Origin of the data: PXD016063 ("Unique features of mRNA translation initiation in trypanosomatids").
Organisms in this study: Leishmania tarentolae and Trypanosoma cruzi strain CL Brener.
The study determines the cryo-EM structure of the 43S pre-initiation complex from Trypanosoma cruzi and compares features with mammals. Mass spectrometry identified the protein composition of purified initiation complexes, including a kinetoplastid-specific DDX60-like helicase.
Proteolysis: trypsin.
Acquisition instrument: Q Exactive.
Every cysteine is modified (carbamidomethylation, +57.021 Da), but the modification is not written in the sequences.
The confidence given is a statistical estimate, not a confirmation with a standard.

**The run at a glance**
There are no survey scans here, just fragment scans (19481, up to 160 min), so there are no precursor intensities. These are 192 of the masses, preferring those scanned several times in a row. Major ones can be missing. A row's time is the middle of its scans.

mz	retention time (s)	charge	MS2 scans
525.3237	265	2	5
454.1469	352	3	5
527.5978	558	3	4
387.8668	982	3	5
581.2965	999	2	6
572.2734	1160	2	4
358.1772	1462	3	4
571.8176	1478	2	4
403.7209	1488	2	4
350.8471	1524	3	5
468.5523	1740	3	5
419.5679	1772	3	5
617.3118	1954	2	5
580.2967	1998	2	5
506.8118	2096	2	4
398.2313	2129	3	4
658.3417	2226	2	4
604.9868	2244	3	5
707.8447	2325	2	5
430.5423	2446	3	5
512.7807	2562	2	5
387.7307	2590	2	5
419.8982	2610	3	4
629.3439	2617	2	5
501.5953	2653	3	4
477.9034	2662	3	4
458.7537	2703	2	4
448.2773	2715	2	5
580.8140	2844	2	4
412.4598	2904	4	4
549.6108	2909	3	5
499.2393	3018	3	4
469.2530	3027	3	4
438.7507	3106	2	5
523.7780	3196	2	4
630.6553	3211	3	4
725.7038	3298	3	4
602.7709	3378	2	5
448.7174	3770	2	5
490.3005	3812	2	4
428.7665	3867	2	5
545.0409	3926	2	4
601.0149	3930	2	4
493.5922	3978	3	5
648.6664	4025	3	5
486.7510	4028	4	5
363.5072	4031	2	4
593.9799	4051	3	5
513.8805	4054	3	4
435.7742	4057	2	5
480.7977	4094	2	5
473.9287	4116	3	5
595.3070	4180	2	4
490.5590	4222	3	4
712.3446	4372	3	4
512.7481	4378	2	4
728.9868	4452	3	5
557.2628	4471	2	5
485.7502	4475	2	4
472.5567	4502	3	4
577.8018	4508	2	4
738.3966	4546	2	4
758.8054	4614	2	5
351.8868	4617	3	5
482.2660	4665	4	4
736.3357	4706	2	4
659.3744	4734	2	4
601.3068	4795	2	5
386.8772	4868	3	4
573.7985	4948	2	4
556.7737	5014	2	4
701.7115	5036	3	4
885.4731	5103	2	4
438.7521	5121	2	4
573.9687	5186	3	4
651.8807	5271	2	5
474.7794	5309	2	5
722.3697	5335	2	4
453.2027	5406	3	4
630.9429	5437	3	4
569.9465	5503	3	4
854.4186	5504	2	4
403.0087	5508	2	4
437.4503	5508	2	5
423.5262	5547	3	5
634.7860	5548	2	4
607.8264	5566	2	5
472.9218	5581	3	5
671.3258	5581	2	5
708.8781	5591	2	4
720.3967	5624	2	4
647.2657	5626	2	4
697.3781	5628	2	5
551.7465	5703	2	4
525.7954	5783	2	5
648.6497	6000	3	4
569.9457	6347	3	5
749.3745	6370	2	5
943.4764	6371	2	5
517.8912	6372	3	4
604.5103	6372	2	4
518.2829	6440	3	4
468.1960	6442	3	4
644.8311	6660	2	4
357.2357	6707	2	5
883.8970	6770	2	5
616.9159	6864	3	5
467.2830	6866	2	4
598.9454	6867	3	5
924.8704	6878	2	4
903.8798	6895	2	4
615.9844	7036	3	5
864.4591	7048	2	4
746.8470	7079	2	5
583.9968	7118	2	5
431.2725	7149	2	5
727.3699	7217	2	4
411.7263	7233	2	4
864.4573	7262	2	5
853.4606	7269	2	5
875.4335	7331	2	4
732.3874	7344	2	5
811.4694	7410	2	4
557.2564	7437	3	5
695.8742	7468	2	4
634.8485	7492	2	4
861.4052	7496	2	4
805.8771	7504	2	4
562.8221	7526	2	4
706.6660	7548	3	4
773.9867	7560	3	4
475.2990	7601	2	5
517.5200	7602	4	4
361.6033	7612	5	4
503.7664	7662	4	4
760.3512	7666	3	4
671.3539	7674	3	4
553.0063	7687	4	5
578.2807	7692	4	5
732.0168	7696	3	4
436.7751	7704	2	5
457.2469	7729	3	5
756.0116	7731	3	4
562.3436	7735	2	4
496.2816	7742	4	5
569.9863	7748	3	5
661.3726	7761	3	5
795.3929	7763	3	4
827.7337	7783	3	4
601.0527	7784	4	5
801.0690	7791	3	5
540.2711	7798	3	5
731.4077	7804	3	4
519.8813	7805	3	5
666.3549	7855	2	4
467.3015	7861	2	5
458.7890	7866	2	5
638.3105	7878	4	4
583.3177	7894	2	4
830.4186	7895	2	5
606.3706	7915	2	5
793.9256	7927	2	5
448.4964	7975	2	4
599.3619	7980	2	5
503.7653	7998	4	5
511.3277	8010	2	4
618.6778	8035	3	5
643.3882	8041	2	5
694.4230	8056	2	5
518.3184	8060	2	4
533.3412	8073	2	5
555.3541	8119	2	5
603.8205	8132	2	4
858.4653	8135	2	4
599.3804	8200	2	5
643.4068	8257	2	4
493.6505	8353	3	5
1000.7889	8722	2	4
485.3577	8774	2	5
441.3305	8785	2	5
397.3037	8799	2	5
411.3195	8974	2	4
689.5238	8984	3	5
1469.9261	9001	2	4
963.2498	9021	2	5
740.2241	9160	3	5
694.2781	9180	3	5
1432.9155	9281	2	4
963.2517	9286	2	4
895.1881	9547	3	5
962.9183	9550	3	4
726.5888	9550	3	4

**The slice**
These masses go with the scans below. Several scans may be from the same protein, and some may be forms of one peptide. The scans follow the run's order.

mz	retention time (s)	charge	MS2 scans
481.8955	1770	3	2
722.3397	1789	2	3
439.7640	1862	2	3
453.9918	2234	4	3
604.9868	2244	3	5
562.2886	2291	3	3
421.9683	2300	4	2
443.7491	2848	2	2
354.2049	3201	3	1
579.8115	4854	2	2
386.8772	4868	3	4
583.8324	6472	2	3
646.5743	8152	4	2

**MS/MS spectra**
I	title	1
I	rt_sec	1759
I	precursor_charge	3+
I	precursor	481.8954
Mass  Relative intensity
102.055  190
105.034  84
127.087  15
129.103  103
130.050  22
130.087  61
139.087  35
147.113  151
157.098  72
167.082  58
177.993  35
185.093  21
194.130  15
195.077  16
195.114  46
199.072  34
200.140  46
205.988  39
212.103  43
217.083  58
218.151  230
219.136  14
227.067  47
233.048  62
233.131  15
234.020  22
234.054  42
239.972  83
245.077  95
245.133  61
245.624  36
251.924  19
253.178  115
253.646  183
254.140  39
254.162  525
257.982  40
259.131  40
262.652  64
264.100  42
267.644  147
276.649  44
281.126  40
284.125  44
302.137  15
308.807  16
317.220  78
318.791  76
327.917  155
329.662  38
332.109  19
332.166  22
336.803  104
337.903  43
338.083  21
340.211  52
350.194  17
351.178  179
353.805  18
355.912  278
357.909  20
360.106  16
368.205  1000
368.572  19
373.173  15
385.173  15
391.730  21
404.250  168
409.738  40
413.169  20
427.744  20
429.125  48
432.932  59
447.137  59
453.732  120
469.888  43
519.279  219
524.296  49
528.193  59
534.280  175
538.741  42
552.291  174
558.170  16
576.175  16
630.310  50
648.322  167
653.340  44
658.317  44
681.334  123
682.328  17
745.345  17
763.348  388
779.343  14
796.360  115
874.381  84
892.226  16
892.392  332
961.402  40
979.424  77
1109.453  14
ID: RPNPSEDEDSVAK
Probability: 99%
Ions assigned:
m/z 102.055: immonium E
m/z 129.103: y1-H2O
m/z 130.087: y1-NH3
m/z 147.113: y1
m/z 157.098: internal PS-CO
m/z 167.082: internal PS-H2O
m/z 185.093: internal PS
m/z 199.072: internal SE-H2O
m/z 200.140: y2-H2O
m/z 212.103: internal PN
m/z 217.083: internal SE
m/z 218.151: y2
m/z 227.067: internal ED-H2O
m/z 233.131: b4(2+)
m/z 245.077: internal ED
m/z 254.162: b2
m/z 267.644: b5-H2O(2+)
m/z 276.649: b5(2+)
m/z 284.125: internal DSV-H2O
m/z 302.137: internal DSV
m/z 317.220: y3
m/z 332.109: internal SED
m/z 332.166: b6-H2O(2+)
m/z 340.211: a3
m/z 350.194: b3-H2O
m/z 351.178: b3-NH3
m/z 360.106: internal DED
m/z 368.205: b3
m/z 373.173: y7-H2O(2+)
m/z 404.250: y4
m/z 447.137: internal DEDS
m/z 519.279: y5
m/z 524.296: a5
m/z 534.280: b5-H2O
m/z 538.741: y10(2+)
m/z 552.291: b5
m/z 630.310: y6-H2O
m/z 648.322: y6
m/z 653.340: a6
m/z 681.334: b6
m/z 745.345: y7-H2O
m/z 763.348: y7
m/z 796.360: b7
m/z 874.381: y8-H2O
m/z 892.392: y8
m/z 979.424: y9
m/z 1109.453: b10-H2O

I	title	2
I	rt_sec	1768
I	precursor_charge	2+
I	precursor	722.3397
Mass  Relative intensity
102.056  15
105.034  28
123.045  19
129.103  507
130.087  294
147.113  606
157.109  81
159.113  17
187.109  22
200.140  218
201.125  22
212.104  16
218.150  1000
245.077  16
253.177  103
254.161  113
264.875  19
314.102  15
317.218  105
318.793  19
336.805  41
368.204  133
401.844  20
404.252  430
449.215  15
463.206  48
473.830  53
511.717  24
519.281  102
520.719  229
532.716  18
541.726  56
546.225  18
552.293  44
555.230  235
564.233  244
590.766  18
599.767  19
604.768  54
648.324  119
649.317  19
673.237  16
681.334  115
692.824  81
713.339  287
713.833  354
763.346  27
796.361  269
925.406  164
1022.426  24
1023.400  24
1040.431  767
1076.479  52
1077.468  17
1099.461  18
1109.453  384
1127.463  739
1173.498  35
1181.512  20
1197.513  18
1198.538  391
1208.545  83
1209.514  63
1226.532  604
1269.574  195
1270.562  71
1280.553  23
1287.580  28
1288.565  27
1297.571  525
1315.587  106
Same neutral mass as scan 1, at another charge and at about the same time. The peaks in common include scan 1's b7, y1, y2, y3, y4, y5, y6 and y7.
ID: RPNPSEDEDSVAK
Probability: 99%
Ions assigned:
m/z 102.056: immonium E
m/z 129.103: y1-H2O
m/z 130.087: y1-NH3
m/z 147.113: y1
m/z 159.113: internal SV-CO
m/z 187.109: internal SV
m/z 200.140: y2-H2O
m/z 201.125: y2-NH3
m/z 212.104: internal PN
m/z 218.150: y2
m/z 245.077: internal ED
m/z 254.161: b2
m/z 317.218: y3
m/z 368.204: b3
m/z 404.252: y4
m/z 463.206: b8(2+)
m/z 511.717: b9-H2O(2+)
m/z 519.281: y5
m/z 520.719: b9(2+)
m/z 552.293: b5
m/z 555.230: b10-H2O(2+)
m/z 564.233: b10(2+)
m/z 604.768: b11-H2O(2+)
m/z 648.324: y6
m/z 673.237: internal PSEDED
m/z 681.334: b6
m/z 713.339: p-H2O(2+)
m/z 713.833: p-NH3(2+)
m/z 763.346: y7
m/z 796.361: b7
m/z 925.406: b8
m/z 1022.426: b9-H2O
m/z 1023.400: b9-NH3
m/z 1040.431: b9
m/z 1076.479: y10
m/z 1099.461: a10
m/z 1109.453: b10-H2O
m/z 1127.463: b10
m/z 1173.498: y11-NH3
m/z 1198.538: a11
m/z 1209.514: b11-NH3
m/z 1226.532: b11
m/z 1269.574: y12-H2O
m/z 1280.553: b12-NH3
m/z 1287.580: y12
m/z 1297.571: b12

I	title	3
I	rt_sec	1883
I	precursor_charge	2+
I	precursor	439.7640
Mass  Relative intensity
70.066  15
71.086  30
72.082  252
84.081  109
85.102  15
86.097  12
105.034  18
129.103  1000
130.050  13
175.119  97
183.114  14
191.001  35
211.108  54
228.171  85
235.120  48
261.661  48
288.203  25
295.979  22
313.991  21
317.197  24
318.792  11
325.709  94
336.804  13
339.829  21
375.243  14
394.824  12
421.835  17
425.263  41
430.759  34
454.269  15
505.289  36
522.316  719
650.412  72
ID: [Acetyl]-SVKPHLR
Probability: 99%
Ions assigned:
m/z 70.066: immonium P
m/z 72.082: immonium V
m/z 84.081: immonium K-NH3
m/z 86.097: immonium L/I
m/z 130.050: b1
m/z 175.119: y1
m/z 211.108: b2-H2O
m/z 228.171: internal VK
m/z 235.120: internal PH
m/z 261.661: y4(2+)
m/z 288.203: y2
m/z 317.197: y5-NH3(2+)
m/z 325.709: y5(2+)
m/z 375.243: y6(2+)
m/z 425.263: y3
m/z 430.759: p-H2O(2+)
m/z 454.269: b4
m/z 505.289: y4-NH3
m/z 522.316: y4
m/z 650.412: y5

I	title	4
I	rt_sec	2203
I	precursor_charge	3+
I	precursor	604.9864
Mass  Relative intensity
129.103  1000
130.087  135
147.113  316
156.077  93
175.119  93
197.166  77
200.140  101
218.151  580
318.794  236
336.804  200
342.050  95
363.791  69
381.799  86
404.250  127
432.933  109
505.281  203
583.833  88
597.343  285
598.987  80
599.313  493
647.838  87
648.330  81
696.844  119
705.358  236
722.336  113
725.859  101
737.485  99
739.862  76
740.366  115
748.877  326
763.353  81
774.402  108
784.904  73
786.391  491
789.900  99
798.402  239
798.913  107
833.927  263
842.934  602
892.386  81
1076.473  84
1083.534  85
Relative to scan 2, the neutral mass is about 369.27 Da heavier. Recurring here: that scan's y1, y2, y4, y6, y7 and y10. Shifted by that mass, divided by the ion's charge: scan 2's b3 to 737.485 (b6 here), b8(2+) to 647.838 (b11(2+) here), b9(2+) to 705.358 (b12(2+) here), b10(2+) to 748.877 (b13(2+) here).
ID: KLKRPNPSEDEDSVAK
Probability: 99%
Ions assigned:
m/z 129.103: y1-H2O
m/z 130.087: y1-NH3
m/z 147.113: y1
m/z 200.140: y2-H2O
m/z 218.151: y2
m/z 404.250: y4
m/z 598.987: p-H2O(3+)
m/z 599.313: p-NH3(3+)
m/z 647.838: b11(2+)
m/z 648.330: y6
m/z 696.844: b12-NH3(2+)
m/z 705.358: b12(2+)
m/z 722.336: y13(2+)
m/z 737.485: b6
m/z 739.862: b13-H2O(2+)
m/z 740.366: b13-NH3(2+)
m/z 748.877: b13(2+)
m/z 763.353: y7
m/z 786.391: y14(2+)
m/z 789.900: b14-NH3(2+)
m/z 798.402: b14(2+)
m/z 833.927: b15(2+)
m/z 842.934: y15(2+)
m/z 892.386: y8
m/z 1076.473: y10

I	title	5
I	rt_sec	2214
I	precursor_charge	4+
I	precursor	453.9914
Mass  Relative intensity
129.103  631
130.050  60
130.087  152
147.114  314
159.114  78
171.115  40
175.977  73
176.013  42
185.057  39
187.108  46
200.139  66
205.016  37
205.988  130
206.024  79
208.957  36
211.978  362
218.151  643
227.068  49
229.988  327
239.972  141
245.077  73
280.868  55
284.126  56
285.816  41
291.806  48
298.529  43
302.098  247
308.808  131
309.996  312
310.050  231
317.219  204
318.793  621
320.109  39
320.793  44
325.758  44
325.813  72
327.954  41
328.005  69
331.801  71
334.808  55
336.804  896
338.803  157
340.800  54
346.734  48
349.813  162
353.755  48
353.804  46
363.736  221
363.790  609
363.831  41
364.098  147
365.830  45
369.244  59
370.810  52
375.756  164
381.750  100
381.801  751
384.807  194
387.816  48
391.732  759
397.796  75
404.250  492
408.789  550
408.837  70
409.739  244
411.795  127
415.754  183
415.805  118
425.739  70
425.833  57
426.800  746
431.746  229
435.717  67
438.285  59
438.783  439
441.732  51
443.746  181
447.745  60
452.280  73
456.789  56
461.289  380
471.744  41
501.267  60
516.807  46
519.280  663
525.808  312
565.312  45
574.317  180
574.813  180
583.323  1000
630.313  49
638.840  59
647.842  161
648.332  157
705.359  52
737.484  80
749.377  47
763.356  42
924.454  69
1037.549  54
The same neutral mass as scan 4, at another charge and at about the same time. Shared peaks include that scan's b6, b11(2+), b12(2+), y1, y2, y4, y6 and y7.
ID: KLKRPNPSEDEDSVAK
Probability: 99%
Ions assigned:
m/z 129.103: y1-H2O
m/z 130.087: y1-NH3
m/z 147.114: y1
m/z 159.114: y3(2+)
m/z 200.139: y2-H2O
m/z 218.151: y2
m/z 317.219: y3
m/z 369.244: b6(2+)
m/z 404.250: y4
m/z 452.280: b8-H2O(2+)
m/z 461.289: b8(2+)
m/z 501.267: y5-H2O
m/z 516.807: b9-H2O(2+)
m/z 519.280: y5
m/z 525.808: b9(2+)
m/z 574.317: b10-H2O(2+)
m/z 574.813: b10-NH3(2+)
m/z 583.323: b10(2+)
m/z 630.313: y6-H2O
m/z 638.840: b11-H2O(2+)
m/z 647.842: b11(2+)
m/z 648.332: y6
m/z 705.359: b12(2+)
m/z 737.484: b6
m/z 763.356: y7

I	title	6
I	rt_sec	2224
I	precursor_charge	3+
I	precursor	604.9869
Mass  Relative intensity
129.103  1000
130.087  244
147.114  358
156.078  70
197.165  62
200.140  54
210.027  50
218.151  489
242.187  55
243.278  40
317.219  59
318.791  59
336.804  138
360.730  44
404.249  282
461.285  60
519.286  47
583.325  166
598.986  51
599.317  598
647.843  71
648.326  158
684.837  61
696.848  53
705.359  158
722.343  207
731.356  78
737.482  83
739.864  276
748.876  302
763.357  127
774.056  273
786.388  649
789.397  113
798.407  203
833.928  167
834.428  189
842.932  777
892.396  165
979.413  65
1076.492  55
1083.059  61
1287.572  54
The same precursor as scan 4 and at about the same time. The peaks in common include scan 4's y4, y6, y7, y8, y10, y13(2+), y14(2+) and y15(2+).
ID: KLKRPNPSEDEDSVAK
Probability: 99%
Ions assigned:
m/z 129.103: y1-H2O
m/z 130.087: y1-NH3
m/z 147.114: y1
m/z 200.140: y2-H2O
m/z 218.151: y2
m/z 242.187: b2
m/z 317.219: y3
m/z 360.730: b6-NH3(2+)
m/z 404.249: y4
m/z 461.285: b8(2+)
m/z 519.286: y5
m/z 583.325: b10(2+)
m/z 598.986: p-H2O(3+)
m/z 599.317: p-NH3(3+)
m/z 647.843: b11(2+)
m/z 648.326: y6
m/z 696.848: b12-NH3(2+)
m/z 705.359: b12(2+)
m/z 722.343: y13(2+)
m/z 737.482: b6
m/z 739.864: b13-H2O(2+)
m/z 748.876: b13(2+)
m/z 763.357: y7
m/z 786.388: y14(2+)
m/z 789.397: b14-H2O(2+)
m/z 798.407: b14(2+)
m/z 833.928: b15(2+)
m/z 834.428: y15-NH3(2+)
m/z 842.932: y15(2+)
m/z 892.396: y8
m/z 979.413: y9
m/z 1076.492: y10
m/z 1287.572: y12

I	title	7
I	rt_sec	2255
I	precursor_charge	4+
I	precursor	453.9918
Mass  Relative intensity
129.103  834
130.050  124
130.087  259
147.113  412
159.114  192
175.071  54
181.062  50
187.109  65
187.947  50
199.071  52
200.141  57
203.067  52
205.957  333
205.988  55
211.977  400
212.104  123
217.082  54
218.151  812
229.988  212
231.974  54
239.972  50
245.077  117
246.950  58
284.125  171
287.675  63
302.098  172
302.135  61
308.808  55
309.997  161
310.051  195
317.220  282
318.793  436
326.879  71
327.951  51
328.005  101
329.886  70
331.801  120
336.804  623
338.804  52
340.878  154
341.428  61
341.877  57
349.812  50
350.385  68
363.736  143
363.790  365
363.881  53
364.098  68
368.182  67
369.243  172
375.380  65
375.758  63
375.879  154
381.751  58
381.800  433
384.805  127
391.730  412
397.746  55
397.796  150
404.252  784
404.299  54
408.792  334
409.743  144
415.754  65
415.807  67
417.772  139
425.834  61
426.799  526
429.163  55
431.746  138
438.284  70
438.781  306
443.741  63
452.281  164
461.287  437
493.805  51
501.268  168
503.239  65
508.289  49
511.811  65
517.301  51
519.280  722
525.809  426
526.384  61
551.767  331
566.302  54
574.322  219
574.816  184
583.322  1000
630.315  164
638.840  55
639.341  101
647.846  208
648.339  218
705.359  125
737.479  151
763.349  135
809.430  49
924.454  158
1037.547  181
The same neutral mass as scan 4, at another charge. The peaks in common include that scan's b6, b11(2+), b12(2+), y1, y2, y4 and y7.
ID: KLKRPNPSEDEDSVAK
Probability: 99%
Ions assigned:
m/z 129.103: y1-H2O
m/z 130.087: y1-NH3
m/z 147.113: y1
m/z 159.114: y3(2+)
m/z 200.141: y2-H2O
m/z 218.151: y2
m/z 284.125: internal DSV-H2O
m/z 302.135: internal DSV
m/z 317.220: y3
m/z 369.243: b6(2+)
m/z 404.252: y4
m/z 417.772: b7(2+)
m/z 429.163: internal PSED
m/z 452.281: b8-H2O(2+)
m/z 461.287: b8(2+)
m/z 501.268: y5-H2O
m/z 519.280: y5
m/z 525.809: b9(2+)
m/z 526.384: b4
m/z 574.322: b10-H2O(2+)
m/z 583.322: b10(2+)
m/z 630.315: y6-H2O
m/z 638.840: b11-H2O(2+)
m/z 647.846: b11(2+)
m/z 705.359: b12(2+)
m/z 737.479: b6
m/z 763.349: y7

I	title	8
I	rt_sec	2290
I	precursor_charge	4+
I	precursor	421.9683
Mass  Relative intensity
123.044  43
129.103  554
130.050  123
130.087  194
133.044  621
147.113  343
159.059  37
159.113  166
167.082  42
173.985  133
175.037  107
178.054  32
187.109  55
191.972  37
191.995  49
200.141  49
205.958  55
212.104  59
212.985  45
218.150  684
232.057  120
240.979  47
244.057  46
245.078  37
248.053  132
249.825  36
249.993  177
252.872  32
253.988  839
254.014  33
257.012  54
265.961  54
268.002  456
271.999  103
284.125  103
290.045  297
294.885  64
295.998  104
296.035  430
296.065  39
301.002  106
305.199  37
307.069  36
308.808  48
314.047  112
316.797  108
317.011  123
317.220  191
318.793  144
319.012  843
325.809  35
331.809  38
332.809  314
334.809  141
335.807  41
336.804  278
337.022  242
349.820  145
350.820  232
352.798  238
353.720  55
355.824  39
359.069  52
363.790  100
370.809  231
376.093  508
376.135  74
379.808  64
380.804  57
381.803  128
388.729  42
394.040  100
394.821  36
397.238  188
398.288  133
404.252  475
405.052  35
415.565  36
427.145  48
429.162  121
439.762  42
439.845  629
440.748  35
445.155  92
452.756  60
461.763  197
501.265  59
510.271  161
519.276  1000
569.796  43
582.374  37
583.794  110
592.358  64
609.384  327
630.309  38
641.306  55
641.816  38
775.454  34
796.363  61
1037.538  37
Relative to scan 5, the neutral mass is about 128.09 Da lighter. Recurring here: scan 5's y1, y2, y3, y3(2+), y4 and y5. Moved by the same mass, divided by the ion's charge: scan 5's b6 to 609.384 (b5 here), b6(2+) to 305.199 (b5(2+) here), b8(2+) to 397.238 (b7(2+) here), b9(2+) to 461.763 (b8(2+) here), b11(2+) to 583.794 (b10(2+) here).
ID: LKRPNPSEDEDSVAK
Probability: 99%
Ions assigned:
m/z 129.103: y1-H2O
m/z 130.087: y1-NH3
m/z 147.113: y1
m/z 159.113: y3(2+)
m/z 200.141: y2-H2O
m/z 218.150: y2
m/z 305.199: b5(2+)
m/z 317.220: y3
m/z 353.720: b6(2+)
m/z 388.729: b7-NH3(2+)
m/z 397.238: b7(2+)
m/z 398.288: b3
m/z 404.252: y4
m/z 429.162: internal PSED
m/z 452.756: b8-H2O(2+)
m/z 461.763: b8(2+)
m/z 501.265: y5-H2O
m/z 510.271: b9-H2O(2+)
m/z 519.276: y5
m/z 583.794: b10(2+)
m/z 592.358: b5-NH3
m/z 609.384: b5
m/z 630.309: y6-H2O
m/z 641.306: b11(2+)
m/z 775.454: b7-H2O
m/z 1037.538: b9

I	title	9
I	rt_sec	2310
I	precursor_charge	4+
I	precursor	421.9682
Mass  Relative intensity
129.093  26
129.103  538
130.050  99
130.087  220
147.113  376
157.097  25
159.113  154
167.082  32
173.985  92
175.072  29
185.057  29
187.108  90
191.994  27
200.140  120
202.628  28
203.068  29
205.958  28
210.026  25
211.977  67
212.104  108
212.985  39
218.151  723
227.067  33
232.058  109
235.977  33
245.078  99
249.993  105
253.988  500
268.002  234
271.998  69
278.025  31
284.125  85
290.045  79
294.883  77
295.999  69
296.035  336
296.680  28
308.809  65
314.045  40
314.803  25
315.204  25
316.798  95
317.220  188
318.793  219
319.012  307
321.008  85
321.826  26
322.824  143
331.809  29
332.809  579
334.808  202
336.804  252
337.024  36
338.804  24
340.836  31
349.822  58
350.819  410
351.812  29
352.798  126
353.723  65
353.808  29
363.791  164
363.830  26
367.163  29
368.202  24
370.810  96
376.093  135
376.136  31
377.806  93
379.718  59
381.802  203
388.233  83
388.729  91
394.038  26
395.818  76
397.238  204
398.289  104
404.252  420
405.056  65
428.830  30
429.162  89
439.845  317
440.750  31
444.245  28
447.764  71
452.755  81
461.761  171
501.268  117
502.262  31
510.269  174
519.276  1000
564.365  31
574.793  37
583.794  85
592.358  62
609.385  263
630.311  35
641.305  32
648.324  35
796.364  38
Same precursor as scan 8 and at about the same time. Recurring here: that scan's b10(2+), b11(2+), y1, y2, y3, y3(2+), y4 and y5.
ID: LKRPNPSEDEDSVAK
Probability: 99%
Ions assigned:
m/z 129.103: y1-H2O
m/z 130.087: y1-NH3
m/z 147.113: y1
m/z 159.113: y3(2+)
m/z 200.140: y2-H2O
m/z 202.628: y4(2+)
m/z 218.151: y2
m/z 296.680: b5-NH3(2+)
m/z 317.220: y3
m/z 353.723: b6(2+)
m/z 368.202: internal RPN
m/z 388.233: b7-H2O(2+)
m/z 388.729: b7-NH3(2+)
m/z 397.238: b7(2+)
m/z 398.289: b3
m/z 404.252: y4
m/z 429.162: internal PSED
m/z 452.755: b8-H2O(2+)
m/z 461.761: b8(2+)
m/z 501.268: y5-H2O
m/z 510.269: b9-H2O(2+)
m/z 519.276: y5
m/z 574.793: b10-H2O(2+)
m/z 583.794: b10(2+)
m/z 592.358: b5-NH3
m/z 609.385: b5
m/z 630.311: y6-H2O
m/z 641.305: b11(2+)
m/z 648.324: y6

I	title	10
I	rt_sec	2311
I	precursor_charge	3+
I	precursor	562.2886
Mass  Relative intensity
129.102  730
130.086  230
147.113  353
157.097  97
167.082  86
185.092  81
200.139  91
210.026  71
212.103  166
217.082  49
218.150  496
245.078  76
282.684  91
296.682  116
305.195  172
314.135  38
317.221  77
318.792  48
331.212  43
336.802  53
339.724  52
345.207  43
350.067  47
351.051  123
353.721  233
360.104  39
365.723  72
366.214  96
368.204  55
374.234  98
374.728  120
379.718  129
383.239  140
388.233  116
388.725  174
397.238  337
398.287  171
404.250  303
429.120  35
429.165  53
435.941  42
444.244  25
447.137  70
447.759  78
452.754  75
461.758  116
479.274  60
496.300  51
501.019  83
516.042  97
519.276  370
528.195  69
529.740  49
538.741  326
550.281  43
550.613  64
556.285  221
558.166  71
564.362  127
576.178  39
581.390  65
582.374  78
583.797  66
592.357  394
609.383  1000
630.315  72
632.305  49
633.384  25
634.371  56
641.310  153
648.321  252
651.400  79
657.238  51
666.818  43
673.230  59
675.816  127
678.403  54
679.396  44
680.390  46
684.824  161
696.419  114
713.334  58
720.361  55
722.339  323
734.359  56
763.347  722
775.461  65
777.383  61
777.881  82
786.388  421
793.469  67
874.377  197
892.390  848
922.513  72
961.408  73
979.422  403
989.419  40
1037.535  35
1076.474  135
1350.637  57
Same neutral mass as scan 8, at another charge and at about the same time. The peaks in common include that scan's b9, b10(2+), b11(2+), y1, y2, y3, y4 and y5.
ID: LKRPNPSEDEDSVAK
Probability: 99%
Ions assigned:
m/z 129.102: y1-H2O
m/z 130.086: y1-NH3
m/z 147.113: y1
m/z 157.097: internal PS-CO
m/z 167.082: internal PS-H2O
m/z 185.092: internal PS
m/z 200.139: y2-H2O
m/z 212.103: internal PN
m/z 217.082: internal SE
m/z 218.150: y2
m/z 245.078: internal ED
m/z 296.682: b5-NH3(2+)
m/z 305.195: b5(2+)
m/z 314.135: internal PSE
m/z 317.221: y3
m/z 345.207: b6-NH3(2+)
m/z 353.721: b6(2+)
m/z 360.104: internal DED
m/z 368.204: internal RPN
m/z 388.233: b7-H2O(2+)
m/z 388.725: b7-NH3(2+)
m/z 397.238: b7(2+)
m/z 398.287: b3
m/z 404.250: y4
m/z 429.165: internal PSED
m/z 447.137: internal DEDS
m/z 452.754: b8-H2O(2+)
m/z 461.758: b8(2+)
m/z 496.300: internal KRPN
m/z 519.276: y5
m/z 529.740: y10-H2O(2+)
m/z 538.741: y10(2+)
m/z 556.285: p-H2O(3+)
m/z 581.390: a5
m/z 583.797: b10(2+)
m/z 592.357: b5-NH3
m/z 609.383: b5
m/z 630.315: y6-H2O
m/z 632.305: b11-H2O(2+)
m/z 641.310: b11(2+)
m/z 648.321: y6
m/z 673.230: internal PSEDED
m/z 675.816: b12-H2O(2+)
m/z 684.824: b12(2+)
m/z 713.334: y13-H2O(2+)
m/z 722.339: y13(2+)
m/z 734.359: b13(2+)
m/z 763.347: y7
m/z 775.461: b7-H2O
m/z 777.383: y14-H2O(2+)
m/z 777.881: y14-NH3(2+)
m/z 786.388: y14(2+)
m/z 793.469: b7
m/z 874.377: y8-H2O
m/z 892.390: y8
m/z 922.513: b8
m/z 961.408: y9-H2O
m/z 979.422: y9
m/z 1037.535: b9
m/z 1076.474: y10
m/z 1350.637: b12-H2O

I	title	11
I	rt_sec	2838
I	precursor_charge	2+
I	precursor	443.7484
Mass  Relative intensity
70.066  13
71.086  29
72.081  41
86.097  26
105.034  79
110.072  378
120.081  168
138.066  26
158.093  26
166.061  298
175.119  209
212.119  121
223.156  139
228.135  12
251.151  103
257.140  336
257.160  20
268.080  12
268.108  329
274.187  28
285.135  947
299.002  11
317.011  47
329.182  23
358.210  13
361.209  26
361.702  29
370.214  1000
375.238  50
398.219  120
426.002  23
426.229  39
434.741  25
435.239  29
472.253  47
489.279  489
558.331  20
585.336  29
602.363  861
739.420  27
ID: FHINTVR
Probability: 99%
Ions assigned:
m/z 72.081: immonium V
m/z 86.097: immonium L/I
m/z 110.072: immonium H
m/z 120.081: immonium F
m/z 158.093: y1-NH3
m/z 175.119: y1
m/z 223.156: internal HI-CO
m/z 228.135: internal IN
m/z 251.151: internal HI
m/z 257.140: a2
m/z 257.160: y2-NH3
m/z 274.187: y2
m/z 285.135: b2
m/z 329.182: internal INT
m/z 358.210: y3-NH3
m/z 361.209: y6-H2O(2+)
m/z 361.702: y6-NH3(2+)
m/z 370.214: y6(2+)
m/z 375.238: y3
m/z 398.219: b3
m/z 434.741: p-H2O(2+)
m/z 435.239: p-NH3(2+)
m/z 472.253: y4-NH3
m/z 489.279: y4
m/z 585.336: y5-NH3
m/z 602.363: y5
m/z 739.420: y6

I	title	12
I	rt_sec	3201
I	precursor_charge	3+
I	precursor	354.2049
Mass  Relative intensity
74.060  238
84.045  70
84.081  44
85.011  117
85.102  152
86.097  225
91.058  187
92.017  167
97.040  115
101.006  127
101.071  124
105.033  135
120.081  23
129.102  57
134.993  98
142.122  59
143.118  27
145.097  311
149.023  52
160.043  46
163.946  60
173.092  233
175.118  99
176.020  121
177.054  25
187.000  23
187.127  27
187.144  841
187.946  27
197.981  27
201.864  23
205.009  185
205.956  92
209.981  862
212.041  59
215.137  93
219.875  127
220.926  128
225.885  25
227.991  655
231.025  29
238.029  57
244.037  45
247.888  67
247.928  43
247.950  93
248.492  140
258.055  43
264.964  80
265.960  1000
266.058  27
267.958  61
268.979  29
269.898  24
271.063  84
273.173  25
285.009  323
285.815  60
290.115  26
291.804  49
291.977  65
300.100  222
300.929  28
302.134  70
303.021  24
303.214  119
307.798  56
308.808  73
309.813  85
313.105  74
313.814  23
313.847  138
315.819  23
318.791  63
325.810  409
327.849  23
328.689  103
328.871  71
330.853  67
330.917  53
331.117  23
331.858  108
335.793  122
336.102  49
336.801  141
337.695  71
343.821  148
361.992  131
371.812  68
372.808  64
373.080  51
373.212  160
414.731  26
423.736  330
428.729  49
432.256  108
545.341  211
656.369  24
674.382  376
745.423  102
ID: TLTAELEKR
Probability: 99%
Ions assigned:
m/z 74.060: a1
m/z 84.045: immonium E-H2O
m/z 84.081: immonium K-NH3
m/z 86.097: immonium L/I
m/z 175.118: y1
m/z 187.144: a2
m/z 215.137: b2
m/z 273.173: y4(2+)
m/z 302.134: internal TAE
m/z 303.214: y2
m/z 328.689: y5-H2O(2+)
m/z 337.695: y5(2+)
m/z 373.212: y6(2+)
m/z 414.731: y7-H2O(2+)
m/z 423.736: y7(2+)
m/z 432.256: y3
m/z 545.341: y4
m/z 656.369: y5-H2O
m/z 674.382: y5
m/z 745.423: y6

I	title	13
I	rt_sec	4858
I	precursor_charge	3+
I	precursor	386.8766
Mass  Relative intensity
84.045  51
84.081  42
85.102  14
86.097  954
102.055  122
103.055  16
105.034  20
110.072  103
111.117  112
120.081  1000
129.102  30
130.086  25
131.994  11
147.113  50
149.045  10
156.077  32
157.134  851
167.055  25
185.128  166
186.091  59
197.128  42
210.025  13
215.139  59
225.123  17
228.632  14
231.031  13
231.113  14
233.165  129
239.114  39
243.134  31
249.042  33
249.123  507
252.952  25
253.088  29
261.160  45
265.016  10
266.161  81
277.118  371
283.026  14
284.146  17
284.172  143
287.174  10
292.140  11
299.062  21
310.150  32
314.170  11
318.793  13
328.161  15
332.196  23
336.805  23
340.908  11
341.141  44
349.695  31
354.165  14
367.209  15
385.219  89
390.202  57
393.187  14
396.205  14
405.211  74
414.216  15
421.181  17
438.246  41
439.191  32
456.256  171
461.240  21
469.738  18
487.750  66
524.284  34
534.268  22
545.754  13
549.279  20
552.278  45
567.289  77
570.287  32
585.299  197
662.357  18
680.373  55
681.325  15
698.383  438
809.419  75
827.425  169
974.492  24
ID: ALFELEATHK
Probability: 99%
Ions assigned:
m/z 84.045: immonium E-H2O
m/z 84.081: immonium K-NH3
m/z 86.097: immonium L/I
m/z 102.055: immonium E
m/z 110.072: immonium H
m/z 120.081: immonium F
m/z 129.102: y1-H2O
m/z 130.086: y1-NH3
m/z 147.113: y1
m/z 157.134: a2
m/z 185.128: b2
m/z 215.139: internal EL-CO
m/z 225.123: internal EL-H2O
m/z 228.632: y4(2+)
m/z 233.165: internal LF-CO
m/z 239.114: internal TH
m/z 243.134: internal EL
m/z 249.123: internal FE-CO
m/z 261.160: internal LF
m/z 266.161: y2-H2O
m/z 277.118: internal FE
m/z 284.146: y5-H2O(2+)
m/z 284.172: y2
m/z 292.140: internal ATH-H2O
m/z 310.150: internal ATH
m/z 314.170: internal LEA
m/z 332.196: b3
m/z 349.695: y6(2+)
m/z 367.209: y3-H2O
m/z 385.219: y3
m/z 390.202: internal LFE
m/z 405.211: y7-H2O(2+)
m/z 414.216: y7(2+)
m/z 438.246: y4-H2O
m/z 439.191: internal EATH
m/z 456.256: y4
m/z 461.240: b4
m/z 487.750: y8(2+)
m/z 567.289: y5-H2O
m/z 585.299: y5
m/z 680.373: y6-H2O
m/z 698.383: y6
m/z 809.419: y7-H2O
m/z 827.425: y7
m/z 974.492: y8

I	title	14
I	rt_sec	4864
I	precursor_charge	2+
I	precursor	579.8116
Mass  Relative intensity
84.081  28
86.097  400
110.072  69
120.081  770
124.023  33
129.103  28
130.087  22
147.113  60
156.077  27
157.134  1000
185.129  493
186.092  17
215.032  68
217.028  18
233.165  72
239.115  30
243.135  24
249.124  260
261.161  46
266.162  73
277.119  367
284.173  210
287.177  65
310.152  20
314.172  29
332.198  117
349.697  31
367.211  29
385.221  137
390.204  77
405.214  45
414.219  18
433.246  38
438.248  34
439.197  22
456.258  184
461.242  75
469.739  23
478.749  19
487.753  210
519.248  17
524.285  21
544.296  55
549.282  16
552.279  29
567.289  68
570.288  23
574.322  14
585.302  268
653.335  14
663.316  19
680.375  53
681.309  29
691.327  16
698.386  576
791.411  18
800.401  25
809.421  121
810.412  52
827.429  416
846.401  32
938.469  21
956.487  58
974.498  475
The same neutral mass as scan 13, in a different charge state and at about the same time. The peaks in common include scan 13's y4, y5, y6, y6(2+), y7, y7(2+), y8 and y8(2+).
ID: ALFELEATHK
Probability: 99%
Ions assigned:
m/z 84.081: immonium K-NH3
m/z 86.097: immonium L/I
m/z 110.072: immonium H
m/z 120.081: immonium F
m/z 129.103: y1-H2O
m/z 130.087: y1-NH3
m/z 147.113: y1
m/z 157.134: a2
m/z 185.129: b2
m/z 233.165: internal LF-CO
m/z 239.115: internal TH
m/z 243.135: internal EL
m/z 249.124: internal FE-CO
m/z 261.161: internal LF
m/z 266.162: y2-H2O
m/z 277.119: internal FE
m/z 284.173: y2
m/z 310.152: internal ATH
m/z 314.172: internal LEA
m/z 332.198: b3
m/z 349.697: y6(2+)
m/z 367.211: y3-H2O
m/z 385.221: y3
m/z 390.204: internal LFE
m/z 405.214: y7-H2O(2+)
m/z 414.219: y7(2+)
m/z 433.246: a4
m/z 438.248: y4-H2O
m/z 439.197: internal EATH
m/z 456.258: y4
m/z 461.242: b4
m/z 478.749: y8-H2O(2+)
m/z 487.753: y8(2+)
m/z 519.248: internal FELE
m/z 544.296: y9(2+)
m/z 567.289: y5-H2O
m/z 574.322: b5
m/z 585.302: y5
m/z 680.375: y6-H2O
m/z 698.386: y6
m/z 809.421: y7-H2O
m/z 827.429: y7
m/z 956.487: y8-H2O
m/z 974.498: y8

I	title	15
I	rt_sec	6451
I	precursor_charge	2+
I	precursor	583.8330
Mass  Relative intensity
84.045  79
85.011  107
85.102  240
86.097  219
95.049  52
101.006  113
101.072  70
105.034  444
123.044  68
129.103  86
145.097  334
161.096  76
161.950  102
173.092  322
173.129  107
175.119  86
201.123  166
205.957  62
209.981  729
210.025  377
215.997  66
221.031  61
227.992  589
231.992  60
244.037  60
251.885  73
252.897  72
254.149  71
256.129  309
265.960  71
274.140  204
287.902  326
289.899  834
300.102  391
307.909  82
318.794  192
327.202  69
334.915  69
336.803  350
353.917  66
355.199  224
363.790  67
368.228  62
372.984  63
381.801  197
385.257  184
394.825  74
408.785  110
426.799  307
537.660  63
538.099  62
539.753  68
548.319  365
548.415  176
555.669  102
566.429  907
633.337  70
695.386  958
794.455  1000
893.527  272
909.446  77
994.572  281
ID: TATVVFYPLR
Probability: 99%
Ions assigned:
m/z 86.097: immonium L/I
m/z 145.097: a2
m/z 173.092: b2
m/z 175.119: y1
m/z 256.129: b3-H2O
m/z 274.140: b3
m/z 355.199: b4-H2O
m/z 368.228: y3-NH3
m/z 385.257: y3
m/z 548.319: y4
m/z 695.386: y5
m/z 794.455: y6
m/z 893.527: y7
m/z 994.572: y8

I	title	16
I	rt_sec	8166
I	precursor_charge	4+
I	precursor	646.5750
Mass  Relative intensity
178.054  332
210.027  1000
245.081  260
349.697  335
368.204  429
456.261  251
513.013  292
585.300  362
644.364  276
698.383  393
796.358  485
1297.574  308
Relative to scan 2, the neutral mass is about 1139.61 Da heavier. Recurring here: scan 2's b3, b7 and b12.
ID: RPNPSEDEDSVAKALFELEATHK
Probability: 90%
Ions assigned:
m/z 349.697: y6(2+)
m/z 368.204: b3
m/z 456.261: y4
m/z 585.300: y5
m/z 698.383: y6
m/z 796.358: b7
m/z 1297.574: b12

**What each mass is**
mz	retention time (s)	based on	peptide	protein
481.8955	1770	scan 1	RPNPSEDEDSVAK	40S ribosomal protein S7 (Q4CUC7)
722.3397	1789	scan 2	RPNPSEDEDSVAK	40S ribosomal protein S7 (Q4CUC7)
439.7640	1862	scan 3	[Acetyl]-SVKPHLR	40S ribosomal protein S7 (Q4CUC7)
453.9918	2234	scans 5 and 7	KLKRPNPSEDEDSVAK	40S ribosomal protein S7 (Q4CUC7)
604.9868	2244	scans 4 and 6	KLKRPNPSEDEDSVAK	40S ribosomal protein S7 (Q4CUC7)
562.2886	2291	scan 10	LKRPNPSEDEDSVAK	40S ribosomal protein S7 (Q4CUC7)
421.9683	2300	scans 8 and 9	LKRPNPSEDEDSVAK	40S ribosomal protein S7 (Q4CUC7)
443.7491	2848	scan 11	FHINTVR	40S ribosomal protein S7 (Q4CUC7)
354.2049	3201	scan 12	TLTAELEKR	40S ribosomal protein S7 (Q4CUC7)
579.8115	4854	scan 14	ALFELEATHK	40S ribosomal protein S7 (Q4CUC7)
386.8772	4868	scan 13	ALFELEATHK	40S ribosomal protein S7 (Q4CUC7)
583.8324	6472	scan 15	TATVVFYPLR	40S ribosomal protein S7 (Q4CUC7)
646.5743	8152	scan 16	RPNPSEDEDSVAKALFELEATHK	40S ribosomal protein S7 (Q4CUC7)

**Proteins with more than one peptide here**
- Scans 1, 2, 3, 4, 5, 6, 7, 8, 9, 10, 11, 12, 13, 14, 15 and 16: 9 peptides of 40S ribosomal protein S7 (Tc00.1047053506593.30, Q4CUC7, Trypanosoma cruzi). These scans cover residues 11-17, 21-46, 55-61, 71-80 and 91-99 of its 211 residues.